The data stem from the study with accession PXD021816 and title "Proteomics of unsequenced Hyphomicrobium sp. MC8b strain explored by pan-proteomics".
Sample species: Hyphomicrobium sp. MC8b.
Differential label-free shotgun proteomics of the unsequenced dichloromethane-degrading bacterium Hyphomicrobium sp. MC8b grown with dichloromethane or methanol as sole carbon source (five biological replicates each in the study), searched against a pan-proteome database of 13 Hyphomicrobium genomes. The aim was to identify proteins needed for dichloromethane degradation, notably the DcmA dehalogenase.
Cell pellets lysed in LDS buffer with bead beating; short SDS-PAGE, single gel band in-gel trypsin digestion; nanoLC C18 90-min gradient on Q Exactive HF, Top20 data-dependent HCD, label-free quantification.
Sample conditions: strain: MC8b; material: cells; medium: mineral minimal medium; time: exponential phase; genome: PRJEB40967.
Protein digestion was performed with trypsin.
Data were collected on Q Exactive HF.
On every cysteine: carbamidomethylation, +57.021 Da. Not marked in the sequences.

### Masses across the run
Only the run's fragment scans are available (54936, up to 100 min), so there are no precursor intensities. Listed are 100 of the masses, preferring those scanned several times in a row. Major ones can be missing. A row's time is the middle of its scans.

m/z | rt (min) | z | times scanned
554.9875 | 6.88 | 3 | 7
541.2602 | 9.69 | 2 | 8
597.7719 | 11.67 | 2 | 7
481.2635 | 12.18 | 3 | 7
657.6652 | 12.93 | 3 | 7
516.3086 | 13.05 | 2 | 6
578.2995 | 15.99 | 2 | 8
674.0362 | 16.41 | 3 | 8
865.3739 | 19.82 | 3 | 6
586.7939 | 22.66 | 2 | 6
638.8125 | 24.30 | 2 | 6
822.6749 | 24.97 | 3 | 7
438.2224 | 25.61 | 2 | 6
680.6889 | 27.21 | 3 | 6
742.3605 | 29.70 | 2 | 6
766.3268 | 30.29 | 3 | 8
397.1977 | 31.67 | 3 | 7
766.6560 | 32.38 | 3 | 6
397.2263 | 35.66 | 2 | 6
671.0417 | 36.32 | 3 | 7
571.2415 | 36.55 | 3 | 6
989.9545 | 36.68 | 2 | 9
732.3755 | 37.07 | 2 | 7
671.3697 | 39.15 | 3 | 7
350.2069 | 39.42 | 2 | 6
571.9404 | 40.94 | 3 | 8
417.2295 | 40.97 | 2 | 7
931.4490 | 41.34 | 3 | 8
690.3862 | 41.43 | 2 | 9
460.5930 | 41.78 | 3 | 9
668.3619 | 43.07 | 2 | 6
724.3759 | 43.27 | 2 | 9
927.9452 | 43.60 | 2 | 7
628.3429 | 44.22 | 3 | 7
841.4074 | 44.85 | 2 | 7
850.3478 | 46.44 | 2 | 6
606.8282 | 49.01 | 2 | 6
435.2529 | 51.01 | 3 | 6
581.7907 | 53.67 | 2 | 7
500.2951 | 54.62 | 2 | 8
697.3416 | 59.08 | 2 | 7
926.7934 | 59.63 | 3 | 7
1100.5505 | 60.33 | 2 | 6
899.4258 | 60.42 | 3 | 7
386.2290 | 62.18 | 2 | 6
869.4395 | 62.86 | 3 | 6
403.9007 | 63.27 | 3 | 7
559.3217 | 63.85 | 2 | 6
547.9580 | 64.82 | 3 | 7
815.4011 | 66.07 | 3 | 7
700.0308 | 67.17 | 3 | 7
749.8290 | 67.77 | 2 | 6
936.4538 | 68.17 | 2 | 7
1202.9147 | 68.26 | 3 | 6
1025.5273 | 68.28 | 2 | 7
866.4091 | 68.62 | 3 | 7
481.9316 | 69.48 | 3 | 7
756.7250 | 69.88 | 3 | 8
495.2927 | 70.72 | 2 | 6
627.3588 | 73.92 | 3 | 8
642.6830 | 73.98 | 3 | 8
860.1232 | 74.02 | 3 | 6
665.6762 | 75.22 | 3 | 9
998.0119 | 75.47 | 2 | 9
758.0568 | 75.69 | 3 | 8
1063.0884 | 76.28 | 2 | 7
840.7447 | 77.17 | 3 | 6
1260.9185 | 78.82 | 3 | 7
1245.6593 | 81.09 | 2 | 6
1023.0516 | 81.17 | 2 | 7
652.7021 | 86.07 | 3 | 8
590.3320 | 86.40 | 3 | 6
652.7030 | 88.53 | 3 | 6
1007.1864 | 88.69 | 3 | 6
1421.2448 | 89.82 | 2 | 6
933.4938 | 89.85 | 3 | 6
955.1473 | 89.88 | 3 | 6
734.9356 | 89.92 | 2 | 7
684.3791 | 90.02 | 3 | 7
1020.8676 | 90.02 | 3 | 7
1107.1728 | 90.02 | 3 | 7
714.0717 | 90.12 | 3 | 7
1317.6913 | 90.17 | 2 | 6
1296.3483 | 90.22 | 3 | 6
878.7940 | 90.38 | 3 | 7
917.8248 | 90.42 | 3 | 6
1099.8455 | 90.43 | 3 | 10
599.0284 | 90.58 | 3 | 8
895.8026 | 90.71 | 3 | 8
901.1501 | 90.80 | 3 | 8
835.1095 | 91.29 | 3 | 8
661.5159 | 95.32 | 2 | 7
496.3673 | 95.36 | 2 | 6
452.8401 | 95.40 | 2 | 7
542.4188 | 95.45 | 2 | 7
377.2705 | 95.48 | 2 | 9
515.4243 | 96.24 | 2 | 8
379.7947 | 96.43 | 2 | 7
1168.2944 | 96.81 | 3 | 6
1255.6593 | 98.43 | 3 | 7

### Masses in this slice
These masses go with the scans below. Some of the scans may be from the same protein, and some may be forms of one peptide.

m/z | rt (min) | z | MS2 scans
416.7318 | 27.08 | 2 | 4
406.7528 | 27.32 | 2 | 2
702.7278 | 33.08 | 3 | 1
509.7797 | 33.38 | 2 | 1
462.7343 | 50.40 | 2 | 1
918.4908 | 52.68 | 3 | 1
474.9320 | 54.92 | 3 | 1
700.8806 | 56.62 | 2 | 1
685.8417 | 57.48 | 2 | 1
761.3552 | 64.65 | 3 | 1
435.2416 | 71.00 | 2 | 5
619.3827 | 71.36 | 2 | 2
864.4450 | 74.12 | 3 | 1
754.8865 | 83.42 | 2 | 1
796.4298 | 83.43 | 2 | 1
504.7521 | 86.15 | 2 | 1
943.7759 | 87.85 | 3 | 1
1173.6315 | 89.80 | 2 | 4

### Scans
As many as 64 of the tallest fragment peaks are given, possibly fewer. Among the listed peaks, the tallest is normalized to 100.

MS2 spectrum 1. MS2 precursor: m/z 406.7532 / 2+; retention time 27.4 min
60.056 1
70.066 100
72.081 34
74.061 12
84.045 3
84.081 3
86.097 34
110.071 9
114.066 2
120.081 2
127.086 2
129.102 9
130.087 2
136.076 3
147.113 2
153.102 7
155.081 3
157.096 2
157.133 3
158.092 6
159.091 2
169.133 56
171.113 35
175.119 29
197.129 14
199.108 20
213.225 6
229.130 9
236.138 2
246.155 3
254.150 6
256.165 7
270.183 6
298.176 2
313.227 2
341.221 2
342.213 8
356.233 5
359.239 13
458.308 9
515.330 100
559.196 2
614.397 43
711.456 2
Rank 1: unassigned

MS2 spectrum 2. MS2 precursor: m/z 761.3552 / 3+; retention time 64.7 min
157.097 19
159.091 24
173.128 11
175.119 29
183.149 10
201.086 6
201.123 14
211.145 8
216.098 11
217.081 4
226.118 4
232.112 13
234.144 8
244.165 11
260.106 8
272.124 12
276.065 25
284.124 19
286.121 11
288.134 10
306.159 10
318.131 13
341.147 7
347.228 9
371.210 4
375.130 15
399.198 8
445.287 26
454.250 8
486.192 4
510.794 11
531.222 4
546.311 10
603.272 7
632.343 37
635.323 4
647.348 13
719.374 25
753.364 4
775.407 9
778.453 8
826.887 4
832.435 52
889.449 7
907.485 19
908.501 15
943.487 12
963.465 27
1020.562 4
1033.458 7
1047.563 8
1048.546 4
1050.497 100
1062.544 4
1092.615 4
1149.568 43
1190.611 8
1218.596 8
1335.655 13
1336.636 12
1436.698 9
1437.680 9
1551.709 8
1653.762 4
Rank 1: unidentified

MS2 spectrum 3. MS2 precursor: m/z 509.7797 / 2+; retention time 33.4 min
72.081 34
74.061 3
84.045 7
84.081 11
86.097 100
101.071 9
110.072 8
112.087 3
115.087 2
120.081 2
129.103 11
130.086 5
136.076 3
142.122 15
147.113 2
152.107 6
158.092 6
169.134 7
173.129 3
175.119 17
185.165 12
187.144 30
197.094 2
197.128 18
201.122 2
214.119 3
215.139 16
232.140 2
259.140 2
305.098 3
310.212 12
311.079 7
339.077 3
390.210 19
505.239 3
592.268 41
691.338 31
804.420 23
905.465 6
Rank 1: LTLVSDNTR (almost certain, 99%)
Explained peaks: 175.12 y_1, 390.21 y_3, 505.24 y_4, 592.27 y_5, 691.34 y_6, 804.42 y_7, 905.47 y_8, 215.14 b_2, 158.09 y_1-NH3, 259.14 y_2-NH3, 197.13 b_2-H2O, 310.21 b_3-H2O, 187.14 a_2, 72.08 imm. V, 74.06 imm. T, 86.10 imm. L/I, 112.09 imm. R-NH3

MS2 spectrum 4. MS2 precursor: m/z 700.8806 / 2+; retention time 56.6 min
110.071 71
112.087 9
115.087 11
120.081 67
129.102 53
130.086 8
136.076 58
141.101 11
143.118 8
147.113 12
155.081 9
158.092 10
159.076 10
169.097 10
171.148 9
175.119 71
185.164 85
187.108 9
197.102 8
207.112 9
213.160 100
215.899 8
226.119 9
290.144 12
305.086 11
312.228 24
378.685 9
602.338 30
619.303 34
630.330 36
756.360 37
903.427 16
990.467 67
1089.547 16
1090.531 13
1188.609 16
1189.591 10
Rank 1: LVVVSFHSLEDR (almost certain, 99%)
Explained peaks: 175.12 y_1, 290.14 y_2, 619.30 y_5, 756.36 y_6, 378.69 y_6(2+), 903.43 y_7, 990.47 y_8, 1089.55 y_9, 1188.61 y_10, 213.16 b_2, 312.23 b_3, 158.09 y_1-NH3, 185.16 a_2, 169.10 internal VS-H2O, 187.11 internal VS, 110.07 imm. H, 112.09 imm. R-NH3, 120.08 imm. F

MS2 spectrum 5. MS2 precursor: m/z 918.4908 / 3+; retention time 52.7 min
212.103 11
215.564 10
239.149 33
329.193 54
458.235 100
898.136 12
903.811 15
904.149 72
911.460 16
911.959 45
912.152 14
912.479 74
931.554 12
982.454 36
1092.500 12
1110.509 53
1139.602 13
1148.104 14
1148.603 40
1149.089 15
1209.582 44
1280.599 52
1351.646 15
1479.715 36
Rank 1: no reliable match

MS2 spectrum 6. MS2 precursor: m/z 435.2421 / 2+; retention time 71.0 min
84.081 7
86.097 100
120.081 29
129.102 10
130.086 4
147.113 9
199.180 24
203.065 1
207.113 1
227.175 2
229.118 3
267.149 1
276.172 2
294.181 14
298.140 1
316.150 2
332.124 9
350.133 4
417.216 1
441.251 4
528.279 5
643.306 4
Rank 1: LLDSFFK (highly likely, 85%); or LLDAYFK (less likely, 5%)
More than one sequence is compatible with the scan.
Explained peaks (top candidate): 147.11 y_1, 294.18 y_2, 441.25 y_3, 528.28 y_4, 643.31 y_5, 227.18 b_2, 129.10 y_1-H2O, 130.09 y_1-NH3, 276.17 y_2-H2O, 199.18 a_2, 203.07 internal DS, 229.12 internal LD, 298.14 internal LDS-H2O, 316.15 internal LDS, 332.12 internal DSF-H2O, 350.13 internal DSF, 84.08 imm. K-NH3, 86.10 imm. L/I, 120.08 imm. F

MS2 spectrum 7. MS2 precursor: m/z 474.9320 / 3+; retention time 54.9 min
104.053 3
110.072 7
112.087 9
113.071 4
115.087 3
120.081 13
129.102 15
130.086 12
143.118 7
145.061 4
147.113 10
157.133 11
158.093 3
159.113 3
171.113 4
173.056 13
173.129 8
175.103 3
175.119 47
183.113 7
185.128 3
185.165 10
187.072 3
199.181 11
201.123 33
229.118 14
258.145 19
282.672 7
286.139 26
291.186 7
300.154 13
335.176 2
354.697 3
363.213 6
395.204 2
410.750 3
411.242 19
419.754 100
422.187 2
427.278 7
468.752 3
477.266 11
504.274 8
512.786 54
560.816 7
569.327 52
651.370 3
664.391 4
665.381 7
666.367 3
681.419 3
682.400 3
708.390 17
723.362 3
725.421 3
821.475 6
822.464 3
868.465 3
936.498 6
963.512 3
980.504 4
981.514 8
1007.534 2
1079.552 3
Rank 1: DGIIADLGSHLRR (almost certain, 99%)
Explained peaks: 175.12 y_1, 291.19 y_4(2+), 725.42 y_6, 363.21 y_6(2+), 419.75 y_7(2+), 477.27 y_8(2+), 512.79 y_9(2+), 569.33 y_10(2+), 173.06 b_2, 286.14 b_3, 158.09 y_1-NH3, 427.28 y_3-NH3, 282.67 y_4-NH3(2+), 651.37 y_5-NH3, 708.39 y_6-NH3, 354.70 y_6-NH3(2+), 821.48 y_7-NH3, 410.75 y_7-H2O(2+), 411.24 y_7-NH3(2+), 936.50 y_8-NH3, 468.75 y_8-NH3(2+), 1007.53 y_9-NH3, 504.27 y_9-NH3(2+), 560.82 y_10-NH3(2+), 145.06 a_2, 258.15 a_3, 143.12 internal GI-CO, 157.13 internal IA-CO, 171.11 internal GI, 185.13 internal IA, 187.07 internal AD, 201.12 internal DL-CO, 229.12 internal DL, 300.15 internal IAD, 395.20 internal LGSH, 110.07 imm. H, 112.09 imm. R-NH3

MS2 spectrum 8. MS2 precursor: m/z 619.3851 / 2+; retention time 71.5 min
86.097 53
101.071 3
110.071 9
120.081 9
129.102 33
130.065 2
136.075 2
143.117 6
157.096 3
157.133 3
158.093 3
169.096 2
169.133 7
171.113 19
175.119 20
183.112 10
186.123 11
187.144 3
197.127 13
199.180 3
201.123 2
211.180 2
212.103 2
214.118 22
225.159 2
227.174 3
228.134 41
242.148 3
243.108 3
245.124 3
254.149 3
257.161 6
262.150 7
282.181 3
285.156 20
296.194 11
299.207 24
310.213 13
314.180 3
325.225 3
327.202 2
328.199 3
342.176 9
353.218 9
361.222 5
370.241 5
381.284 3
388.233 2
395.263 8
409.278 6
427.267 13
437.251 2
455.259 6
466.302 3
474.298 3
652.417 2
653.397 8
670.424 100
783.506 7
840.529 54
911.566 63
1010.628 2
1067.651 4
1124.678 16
Rank 1: IGGVAGIPVLVSR (almost certain, 99%)
Explained peaks: 175.12 y_1, 262.15 y_2, 361.22 y_3, 474.30 y_4, 670.42 y_6, 783.51 y_7, 840.53 y_8, 911.57 y_9, 1010.63 y_10, 1067.65 y_11, 1124.68 y_12, 171.11 b_2, 228.13 b_3, 327.20 b_4, 455.26 b_6, 158.09 y_1-NH3, 245.12 y_2-NH3, 652.42 y_6-H2O, 653.40 y_6-NH3, 437.25 b_6-H2O, 143.12 a_2, 299.21 a_4, 427.27 a_6, 129.10 internal GV-CO, 157.10 internal GV, 169.13 internal PV-CO, 197.13 internal PV, 214.12 internal GGV, 242.15 internal AGI, 285.16 internal GGVA, 310.21 internal IPV, 409.28 internal PVLV, 86.10 imm. L/I

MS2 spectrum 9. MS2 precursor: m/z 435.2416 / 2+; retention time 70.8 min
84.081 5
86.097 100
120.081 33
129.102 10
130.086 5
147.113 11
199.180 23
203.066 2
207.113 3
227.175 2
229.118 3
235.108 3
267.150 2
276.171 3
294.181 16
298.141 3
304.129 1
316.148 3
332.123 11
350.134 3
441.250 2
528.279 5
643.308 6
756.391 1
Same precursor as scan 6 and at about the same time. The peaks in common include that scan's b_2, y_1, y_2, y_3, y_4 and y_5.
Rank 1: LLDSFFK (highly likely, 90%); or LLDAYFK (less likely, 5%)
More than one sequence is compatible with the scan.
Explained peaks (top candidate): 147.11 y_1, 294.18 y_2, 441.25 y_3, 528.28 y_4, 643.31 y_5, 756.39 y_6, 227.18 b_2, 129.10 y_1-H2O, 130.09 y_1-NH3, 276.17 y_2-H2O, 199.18 a_2, 203.07 internal DS, 207.11 internal SF-CO, 229.12 internal LD, 235.11 internal SF, 298.14 internal LDS-H2O, 316.15 internal LDS, 332.12 internal DSF-H2O, 350.13 internal DSF, 84.08 imm. K-NH3, 86.10 imm. L/I, 120.08 imm. F

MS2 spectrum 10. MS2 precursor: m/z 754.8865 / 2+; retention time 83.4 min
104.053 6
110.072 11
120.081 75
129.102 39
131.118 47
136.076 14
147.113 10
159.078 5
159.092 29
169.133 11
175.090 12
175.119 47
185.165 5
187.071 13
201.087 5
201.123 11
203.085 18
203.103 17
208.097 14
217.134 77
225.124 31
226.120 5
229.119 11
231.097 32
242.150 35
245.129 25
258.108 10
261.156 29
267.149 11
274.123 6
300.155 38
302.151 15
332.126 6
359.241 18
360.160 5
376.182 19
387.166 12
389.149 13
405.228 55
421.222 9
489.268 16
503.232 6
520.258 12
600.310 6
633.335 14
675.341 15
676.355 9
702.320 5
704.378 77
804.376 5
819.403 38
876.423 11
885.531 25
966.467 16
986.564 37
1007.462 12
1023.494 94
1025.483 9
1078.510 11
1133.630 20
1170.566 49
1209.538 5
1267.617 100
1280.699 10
Rank 1: IQPFGFDALDMVR (almost certain, 99%)
Explained peaks: 175.12 y_1, 405.23 y_3, 520.26 y_4, 633.34 y_5, 704.38 y_6, 819.40 y_7, 966.47 y_8, 1023.49 y_9, 1170.57 y_10, 1267.62 y_11, 242.15 b_2, 876.42 b_8, 503.23 y_4-NH3, 225.12 b_2-NH3, 159.08 internal DA-CO, 187.07 internal DA, 201.12 internal LD-CO, 217.13 internal PF-CO, 226.12 internal QP, 229.12 internal LD, 245.13 internal PF, 300.16 internal DAL, 302.15 internal PFG, 360.16 internal LDM, 104.05 imm. M, 120.08 imm. F

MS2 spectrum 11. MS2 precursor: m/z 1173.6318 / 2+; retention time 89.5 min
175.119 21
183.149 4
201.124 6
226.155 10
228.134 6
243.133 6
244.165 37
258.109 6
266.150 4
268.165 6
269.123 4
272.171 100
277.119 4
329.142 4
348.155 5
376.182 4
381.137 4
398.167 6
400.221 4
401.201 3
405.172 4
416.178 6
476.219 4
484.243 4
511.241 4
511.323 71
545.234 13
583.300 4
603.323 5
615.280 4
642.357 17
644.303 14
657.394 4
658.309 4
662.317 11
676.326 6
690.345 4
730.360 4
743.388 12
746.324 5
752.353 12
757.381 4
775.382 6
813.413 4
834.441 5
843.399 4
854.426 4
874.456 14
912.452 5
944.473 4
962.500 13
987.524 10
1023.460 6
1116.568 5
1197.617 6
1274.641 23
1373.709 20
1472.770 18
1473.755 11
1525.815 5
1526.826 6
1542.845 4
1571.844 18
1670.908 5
Rank 1: LAAGAEFIVVVTGEIMTMPGLPK isolated at M+2 (highly likely, 90%)
Explained peaks: 244.17 y_2, 511.32 y_5, 642.36 y_6, 874.46 y_8, 987.52 y_9, 1116.57 y_10, 1274.64 y_12, 1373.71 y_13, 1472.77 y_14, 1571.84 y_15, 226.16 y_2-H2O, 834.44 y_16-NH3(2+), 258.11 internal GAE, 268.17 internal PGL, 329.14 internal AGAE, 348.16 internal AEF, 401.20 internal TGEI, 405.17 internal GAEF

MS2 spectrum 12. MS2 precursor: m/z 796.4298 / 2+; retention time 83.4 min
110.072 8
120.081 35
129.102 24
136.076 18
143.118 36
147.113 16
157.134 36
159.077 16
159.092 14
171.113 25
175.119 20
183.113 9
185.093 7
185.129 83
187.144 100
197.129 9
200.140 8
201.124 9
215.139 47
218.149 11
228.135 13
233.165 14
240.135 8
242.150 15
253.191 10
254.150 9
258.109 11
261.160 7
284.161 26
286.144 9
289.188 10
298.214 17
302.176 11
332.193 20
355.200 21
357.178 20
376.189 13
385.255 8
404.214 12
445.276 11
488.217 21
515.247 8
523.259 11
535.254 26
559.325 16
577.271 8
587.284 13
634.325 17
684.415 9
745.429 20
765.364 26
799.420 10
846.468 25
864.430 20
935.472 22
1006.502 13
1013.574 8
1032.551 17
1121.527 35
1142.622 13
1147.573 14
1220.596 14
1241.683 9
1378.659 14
Rank 1: IALFDWTSVNLNAK (almost certain, 99%)
Explained peaks: 147.11 y_1, 218.15 y_2, 332.19 y_3, 559.33 y_5, 745.43 y_7, 846.47 y_8, 1032.55 y_9, 185.13 b_2, 298.21 b_3, 445.28 b_4, 1147.57 b_10, 129.10 y_1-H2O, 200.14 y_2-H2O, 201.12 y_2-NH3, 157.13 a_2, 376.19 internal LFD, 120.08 imm. F, 159.09 imm. W
Probably co-isolated: TLSAVDAAVMVMDAAK, charge 2, m/z 796.90; its peaks: 215.14 b_2, 289.19 y_3, 404.21 y_4, 535.25 y_5, 634.33 y_6, 765.36 y_7, 864.43 y_8, 935.47 y_9, 1006.50 y_10, 1121.53 y_11, 1220.60 y_12

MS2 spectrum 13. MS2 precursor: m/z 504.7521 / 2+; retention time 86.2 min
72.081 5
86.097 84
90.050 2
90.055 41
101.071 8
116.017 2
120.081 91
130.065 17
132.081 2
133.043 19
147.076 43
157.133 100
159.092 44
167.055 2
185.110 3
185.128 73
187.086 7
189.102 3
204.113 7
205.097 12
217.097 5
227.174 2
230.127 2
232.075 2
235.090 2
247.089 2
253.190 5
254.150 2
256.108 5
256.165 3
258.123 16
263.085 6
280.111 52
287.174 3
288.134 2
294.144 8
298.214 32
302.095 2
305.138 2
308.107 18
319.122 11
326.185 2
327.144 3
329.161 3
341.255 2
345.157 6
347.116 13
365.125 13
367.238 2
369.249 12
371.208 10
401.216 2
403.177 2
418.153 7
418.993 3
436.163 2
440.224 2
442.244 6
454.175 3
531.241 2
Rank 1: AILAWCFGA (almost certain, 99%)
Explained peaks: 90.06 y_1, 147.08 y_2, 294.14 y_3, 454.18 y_4, 185.13 b_2, 298.21 b_3, 369.25 b_4, 436.16 y_4-H2O, 157.13 a_2, 341.26 a_4, 205.10 internal FG, 227.17 internal IL, 230.13 internal AW-CO, 258.12 internal AW, 280.11 internal CF-CO, 308.11 internal CF, 319.12 internal WC-CO, 347.12 internal WC, 365.13 internal CFG, 371.21 internal LAW, 418.15 internal AWC, 531.24 internal LAWC, 86.10 imm. L/I, 120.08 imm. F, 133.04 imm. C(cam), 159.09 imm. W

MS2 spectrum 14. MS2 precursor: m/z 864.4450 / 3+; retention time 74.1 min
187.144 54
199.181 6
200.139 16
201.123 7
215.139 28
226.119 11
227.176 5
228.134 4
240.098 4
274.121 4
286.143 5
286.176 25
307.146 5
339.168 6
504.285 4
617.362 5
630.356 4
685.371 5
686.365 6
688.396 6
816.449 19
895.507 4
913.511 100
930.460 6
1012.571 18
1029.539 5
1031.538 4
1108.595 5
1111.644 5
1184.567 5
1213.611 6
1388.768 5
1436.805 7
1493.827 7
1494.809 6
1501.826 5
Rank 1: TIALDAM(+15.99)GGDHGPEVVVPGAALSLER (highly likely, 90%)
Explained peaks: 504.29 y_4, 617.36 y_5, 688.40 y_6, 816.45 y_8, 913.51 y_9, 1012.57 y_10, 1111.64 y_11, 1436.81 y_14, 1493.83 y_15, 215.14 b_2, 286.18 b_3, 895.51 y_9-H2O, 187.14 a_2, 201.12 internal LS, 226.12 internal PGA

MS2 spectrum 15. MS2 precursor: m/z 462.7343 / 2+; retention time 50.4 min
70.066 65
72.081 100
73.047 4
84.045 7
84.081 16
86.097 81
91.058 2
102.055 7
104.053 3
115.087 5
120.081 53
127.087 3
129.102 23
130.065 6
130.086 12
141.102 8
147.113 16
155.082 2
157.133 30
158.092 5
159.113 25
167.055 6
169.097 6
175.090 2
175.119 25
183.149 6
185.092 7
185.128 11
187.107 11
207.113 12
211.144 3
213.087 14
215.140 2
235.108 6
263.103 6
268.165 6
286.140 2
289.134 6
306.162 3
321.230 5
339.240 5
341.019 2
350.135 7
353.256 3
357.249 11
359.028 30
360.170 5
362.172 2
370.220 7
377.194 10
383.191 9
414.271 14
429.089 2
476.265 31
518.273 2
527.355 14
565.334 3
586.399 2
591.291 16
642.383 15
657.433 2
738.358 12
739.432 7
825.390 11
Rank 1: VSFDVAMR (almost certain, 99%)
Explained peaks: 175.12 y_1, 306.16 y_2, 377.19 y_3, 476.27 y_4, 591.29 y_5, 738.36 y_6, 825.39 y_7, 187.11 b_2, 158.09 y_1-NH3, 289.13 y_2-NH3, 360.17 y_3-NH3, 169.10 b_2-H2O, 159.11 a_2, 286.14 internal DVA, 350.14 internal SFD, 362.17 internal FDV, 72.08 imm. V, 104.05 imm. M, 120.08 imm. F
Probably co-isolated: LAPDLGPLK, charge 2, m/z 462.28; its peaks: 147.11 y_1, 185.13 b_2, 357.25 y_3, 414.27 y_4, 527.36 y_5, 642.38 y_6, 739.43 y_7

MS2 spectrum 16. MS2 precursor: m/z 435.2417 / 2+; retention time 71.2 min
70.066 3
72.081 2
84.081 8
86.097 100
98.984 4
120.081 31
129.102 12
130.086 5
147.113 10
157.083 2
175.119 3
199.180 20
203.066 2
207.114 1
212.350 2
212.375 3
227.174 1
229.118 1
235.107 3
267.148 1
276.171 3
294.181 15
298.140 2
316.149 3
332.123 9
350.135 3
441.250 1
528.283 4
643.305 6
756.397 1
Same precursor as scan 9 and at about the same time. Recurring here: scan 9's b_2, y_1, y_2, y_3, y_4, y_5 and y_6.
Rank 1: LLDSFFK (highly likely, 90%); or LLDAYFK (less likely, 5%)
More than one sequence is compatible with the scan.
Explained peaks (top candidate): 147.11 y_1, 294.18 y_2, 441.25 y_3, 528.28 y_4, 643.31 y_5, 756.40 y_6, 227.17 b_2, 129.10 y_1-H2O, 130.09 y_1-NH3, 276.17 y_2-H2O, 199.18 a_2, 203.07 internal DS, 207.11 internal SF-CO, 229.12 internal LD, 235.11 internal SF, 298.14 internal LDS-H2O, 316.15 internal LDS, 332.12 internal DSF-H2O, 350.14 internal DSF, 84.08 imm. K-NH3, 86.10 imm. L/I, 120.08 imm. F

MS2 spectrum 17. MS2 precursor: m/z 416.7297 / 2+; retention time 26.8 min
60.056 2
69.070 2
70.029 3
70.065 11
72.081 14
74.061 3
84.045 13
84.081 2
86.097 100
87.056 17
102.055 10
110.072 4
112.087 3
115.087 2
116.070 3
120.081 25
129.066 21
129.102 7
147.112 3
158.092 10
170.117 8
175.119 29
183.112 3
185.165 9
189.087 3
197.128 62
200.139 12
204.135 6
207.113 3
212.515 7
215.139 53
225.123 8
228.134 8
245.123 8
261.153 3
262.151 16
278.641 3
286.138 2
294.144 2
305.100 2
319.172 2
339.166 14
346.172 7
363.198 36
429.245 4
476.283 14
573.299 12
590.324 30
Rank 1: unidentified

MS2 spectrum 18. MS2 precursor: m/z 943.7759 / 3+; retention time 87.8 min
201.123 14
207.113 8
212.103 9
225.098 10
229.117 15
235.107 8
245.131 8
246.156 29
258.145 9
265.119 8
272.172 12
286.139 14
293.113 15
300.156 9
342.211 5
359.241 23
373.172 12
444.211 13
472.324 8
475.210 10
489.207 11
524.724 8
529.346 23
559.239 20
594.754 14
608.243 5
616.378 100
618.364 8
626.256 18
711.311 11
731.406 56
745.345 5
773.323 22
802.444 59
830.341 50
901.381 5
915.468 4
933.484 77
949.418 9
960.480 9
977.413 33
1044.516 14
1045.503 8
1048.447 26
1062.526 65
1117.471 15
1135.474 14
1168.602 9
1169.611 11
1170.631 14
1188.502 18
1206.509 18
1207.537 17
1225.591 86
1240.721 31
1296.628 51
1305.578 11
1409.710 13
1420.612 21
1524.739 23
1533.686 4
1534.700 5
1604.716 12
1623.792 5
Rank 1: SHGGTDAFGFASAVDLAYEMADSGLIAR (almost certain, 99%)
Explained peaks: 246.16 y_2, 359.24 y_3, 472.32 y_4, 529.35 y_5, 616.38 y_6, 731.41 y_7, 802.44 y_8, 933.48 y_9, 1062.53 y_10, 1225.59 y_11, 1296.63 y_12, 1409.71 y_13, 1524.74 y_14, 1623.79 y_15, 225.10 b_2, 626.26 b_7, 773.32 b_8, 830.34 b_9, 977.41 b_10, 489.21 b_10(2+), 1048.45 b_11, 524.72 b_11(2+), 1135.47 b_12, 1206.51 b_13, 1305.58 b_14, 1420.61 b_15, 1533.69 b_16, 1604.72 b_17, 342.21 y_3-NH3, 915.47 y_9-H2O, 1044.52 y_10-H2O, 1045.50 y_10-NH3, 608.24 b_7-H2O, 1117.47 b_12-H2O, 559.24 b_12-H2O(2+), 1188.50 b_13-H2O, 594.75 b_13-H2O(2+), 949.42 a_10, 201.12 internal DL-CO, 207.11 internal AY-CO, 229.12 internal DL, 235.11 internal AY, 258.15 internal SAV, 265.12 internal YE-CO, 286.14 internal AVD, 293.11 internal YE, 300.16 internal DLA, 373.17 internal SAVD, 1534.70 b_16 13C

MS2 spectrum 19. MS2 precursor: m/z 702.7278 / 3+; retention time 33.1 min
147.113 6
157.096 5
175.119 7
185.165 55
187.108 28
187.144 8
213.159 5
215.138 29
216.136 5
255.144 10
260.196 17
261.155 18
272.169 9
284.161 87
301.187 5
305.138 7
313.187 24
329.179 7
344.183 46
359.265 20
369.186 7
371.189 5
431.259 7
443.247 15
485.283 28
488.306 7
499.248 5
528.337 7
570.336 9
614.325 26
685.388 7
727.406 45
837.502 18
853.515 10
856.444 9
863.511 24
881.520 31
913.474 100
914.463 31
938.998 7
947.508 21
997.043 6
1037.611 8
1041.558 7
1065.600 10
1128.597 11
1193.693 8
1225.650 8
Rank 1: IVNSRPLTPSKGELEVNPR (almost certain, 99%)
Explained peaks: 175.12 y_1, 272.17 y_2, 485.28 y_4, 614.33 y_5, 727.41 y_6, 856.44 y_7, 913.47 y_8, 1041.56 y_9, 1128.60 y_10, 1225.65 y_11, 947.51 y_17(2+), 997.04 y_18(2+), 213.16 b_2, 570.34 b_5, 881.52 b_8, 1065.60 b_10, 1193.69 b_11, 255.14 y_2-NH3, 369.19 y_3-NH3, 939.00 y_17-NH3(2+), 863.51 b_8-H2O, 185.17 a_2, 1037.61 a_10, 187.14 internal LT-CO, 215.14 internal LT, 216.14 internal SK, 313.19 internal PSK, 499.25 internal PSKGE

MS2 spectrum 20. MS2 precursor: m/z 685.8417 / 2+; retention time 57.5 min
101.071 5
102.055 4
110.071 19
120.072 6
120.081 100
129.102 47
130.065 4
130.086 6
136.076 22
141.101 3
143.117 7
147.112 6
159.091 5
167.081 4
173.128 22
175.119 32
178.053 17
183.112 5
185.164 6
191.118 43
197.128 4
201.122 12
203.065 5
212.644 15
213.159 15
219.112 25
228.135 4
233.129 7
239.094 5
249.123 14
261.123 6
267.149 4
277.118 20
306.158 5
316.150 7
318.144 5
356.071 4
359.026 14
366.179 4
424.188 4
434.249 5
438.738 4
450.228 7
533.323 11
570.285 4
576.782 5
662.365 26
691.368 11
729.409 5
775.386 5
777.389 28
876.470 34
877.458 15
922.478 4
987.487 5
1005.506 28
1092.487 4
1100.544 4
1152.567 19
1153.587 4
Rank 1: AFFEVDEVKMR (almost certain, 99%)
Explained peaks: 175.12 y_1, 306.16 y_2, 434.25 y_3, 533.32 y_4, 662.37 y_5, 777.39 y_6, 876.47 y_7, 438.74 y_7(2+), 1005.51 y_8, 1152.57 y_9, 576.78 y_9(2+), 219.11 b_2, 366.18 b_3, 987.49 y_8-H2O, 191.12 a_2, 249.12 internal FE-CO, 277.12 internal FE, 424.19 internal FFE, 102.06 imm. E, 120.08 imm. F

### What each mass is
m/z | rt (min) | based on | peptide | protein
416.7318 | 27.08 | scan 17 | unknown | -
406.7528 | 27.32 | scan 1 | unknown | -
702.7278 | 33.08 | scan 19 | IVNSRPLTPSKGELEVNPR | rsmH
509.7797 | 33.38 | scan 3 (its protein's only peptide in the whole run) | LTLVSDNTR | Segregation and condensation protein B (A0A1I7NES8) (rests on one peptide)
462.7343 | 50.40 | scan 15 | VSFDVAMR | Ornithine carbamoyltransferase (N0AZX4)
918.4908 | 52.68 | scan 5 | unknown | -
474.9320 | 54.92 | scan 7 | DGIIADLGSHLRR | -
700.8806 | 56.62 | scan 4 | LVVVSFHSLEDR | rsmH
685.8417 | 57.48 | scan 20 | AFFEVDEVKMR | pheS
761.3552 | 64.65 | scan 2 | unknown | -
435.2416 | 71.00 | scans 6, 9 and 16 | LLDSFFK | -
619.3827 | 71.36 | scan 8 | IGGVAGIPVLVSR | Aminomethyltransferase (A0A1I7NF09)
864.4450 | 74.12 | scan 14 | TIALDAM(+15.99)GGDHGPEVVVPGAALSLER | plsX
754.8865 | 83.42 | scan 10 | IQPFGFDALDMVR | Aminomethyltransferase (A0A1I7NF09)
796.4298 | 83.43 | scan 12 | IALFDWTSVNLNAK | Glycine betaine/proline transport system substrate-binding protein (A0A1I7NR41)
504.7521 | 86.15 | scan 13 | AILAWCFGA | a variant or close relative of Ornithine carbamoyltransferase (N0AZX4)
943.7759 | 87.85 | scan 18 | SHGGTDAFGFASAVDLAYEMADSGLIAR | plsX
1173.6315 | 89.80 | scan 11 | LAAGAEFIVVVTGEIMTMPGLPK isolated at M+2 | -

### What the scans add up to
- Scans 4 and 19: 2 peptides of Ribosomal RNA small subunit methyltransferase H (rsmH, A0A1I7MU35, Hyphomicrobium facile). These scans cover residues 251-262 and 296-314 of its 344 residues.
- Scans 8 and 10: 2 peptides of Aminomethyltransferase (SAMN04488557_1894, A0A1I7NF09, Hyphomicrobium facile). These scans cover residues 586-598 and 632-644 of its 783 residues.
- Scans 13 and 15: 2 peptides of Ornithine carbamoyltransferase (HYPDE_22633, N0AZX4, Hyphomicrobium denitrificans) or of its close relatives.
- Scans 14 and 18: 2 peptides of Phosphate acyltransferase (plsX, A0A1I7NE80, Hyphomicrobium facile). These scans cover residues 6-31 and 302-329 of its 361 residues.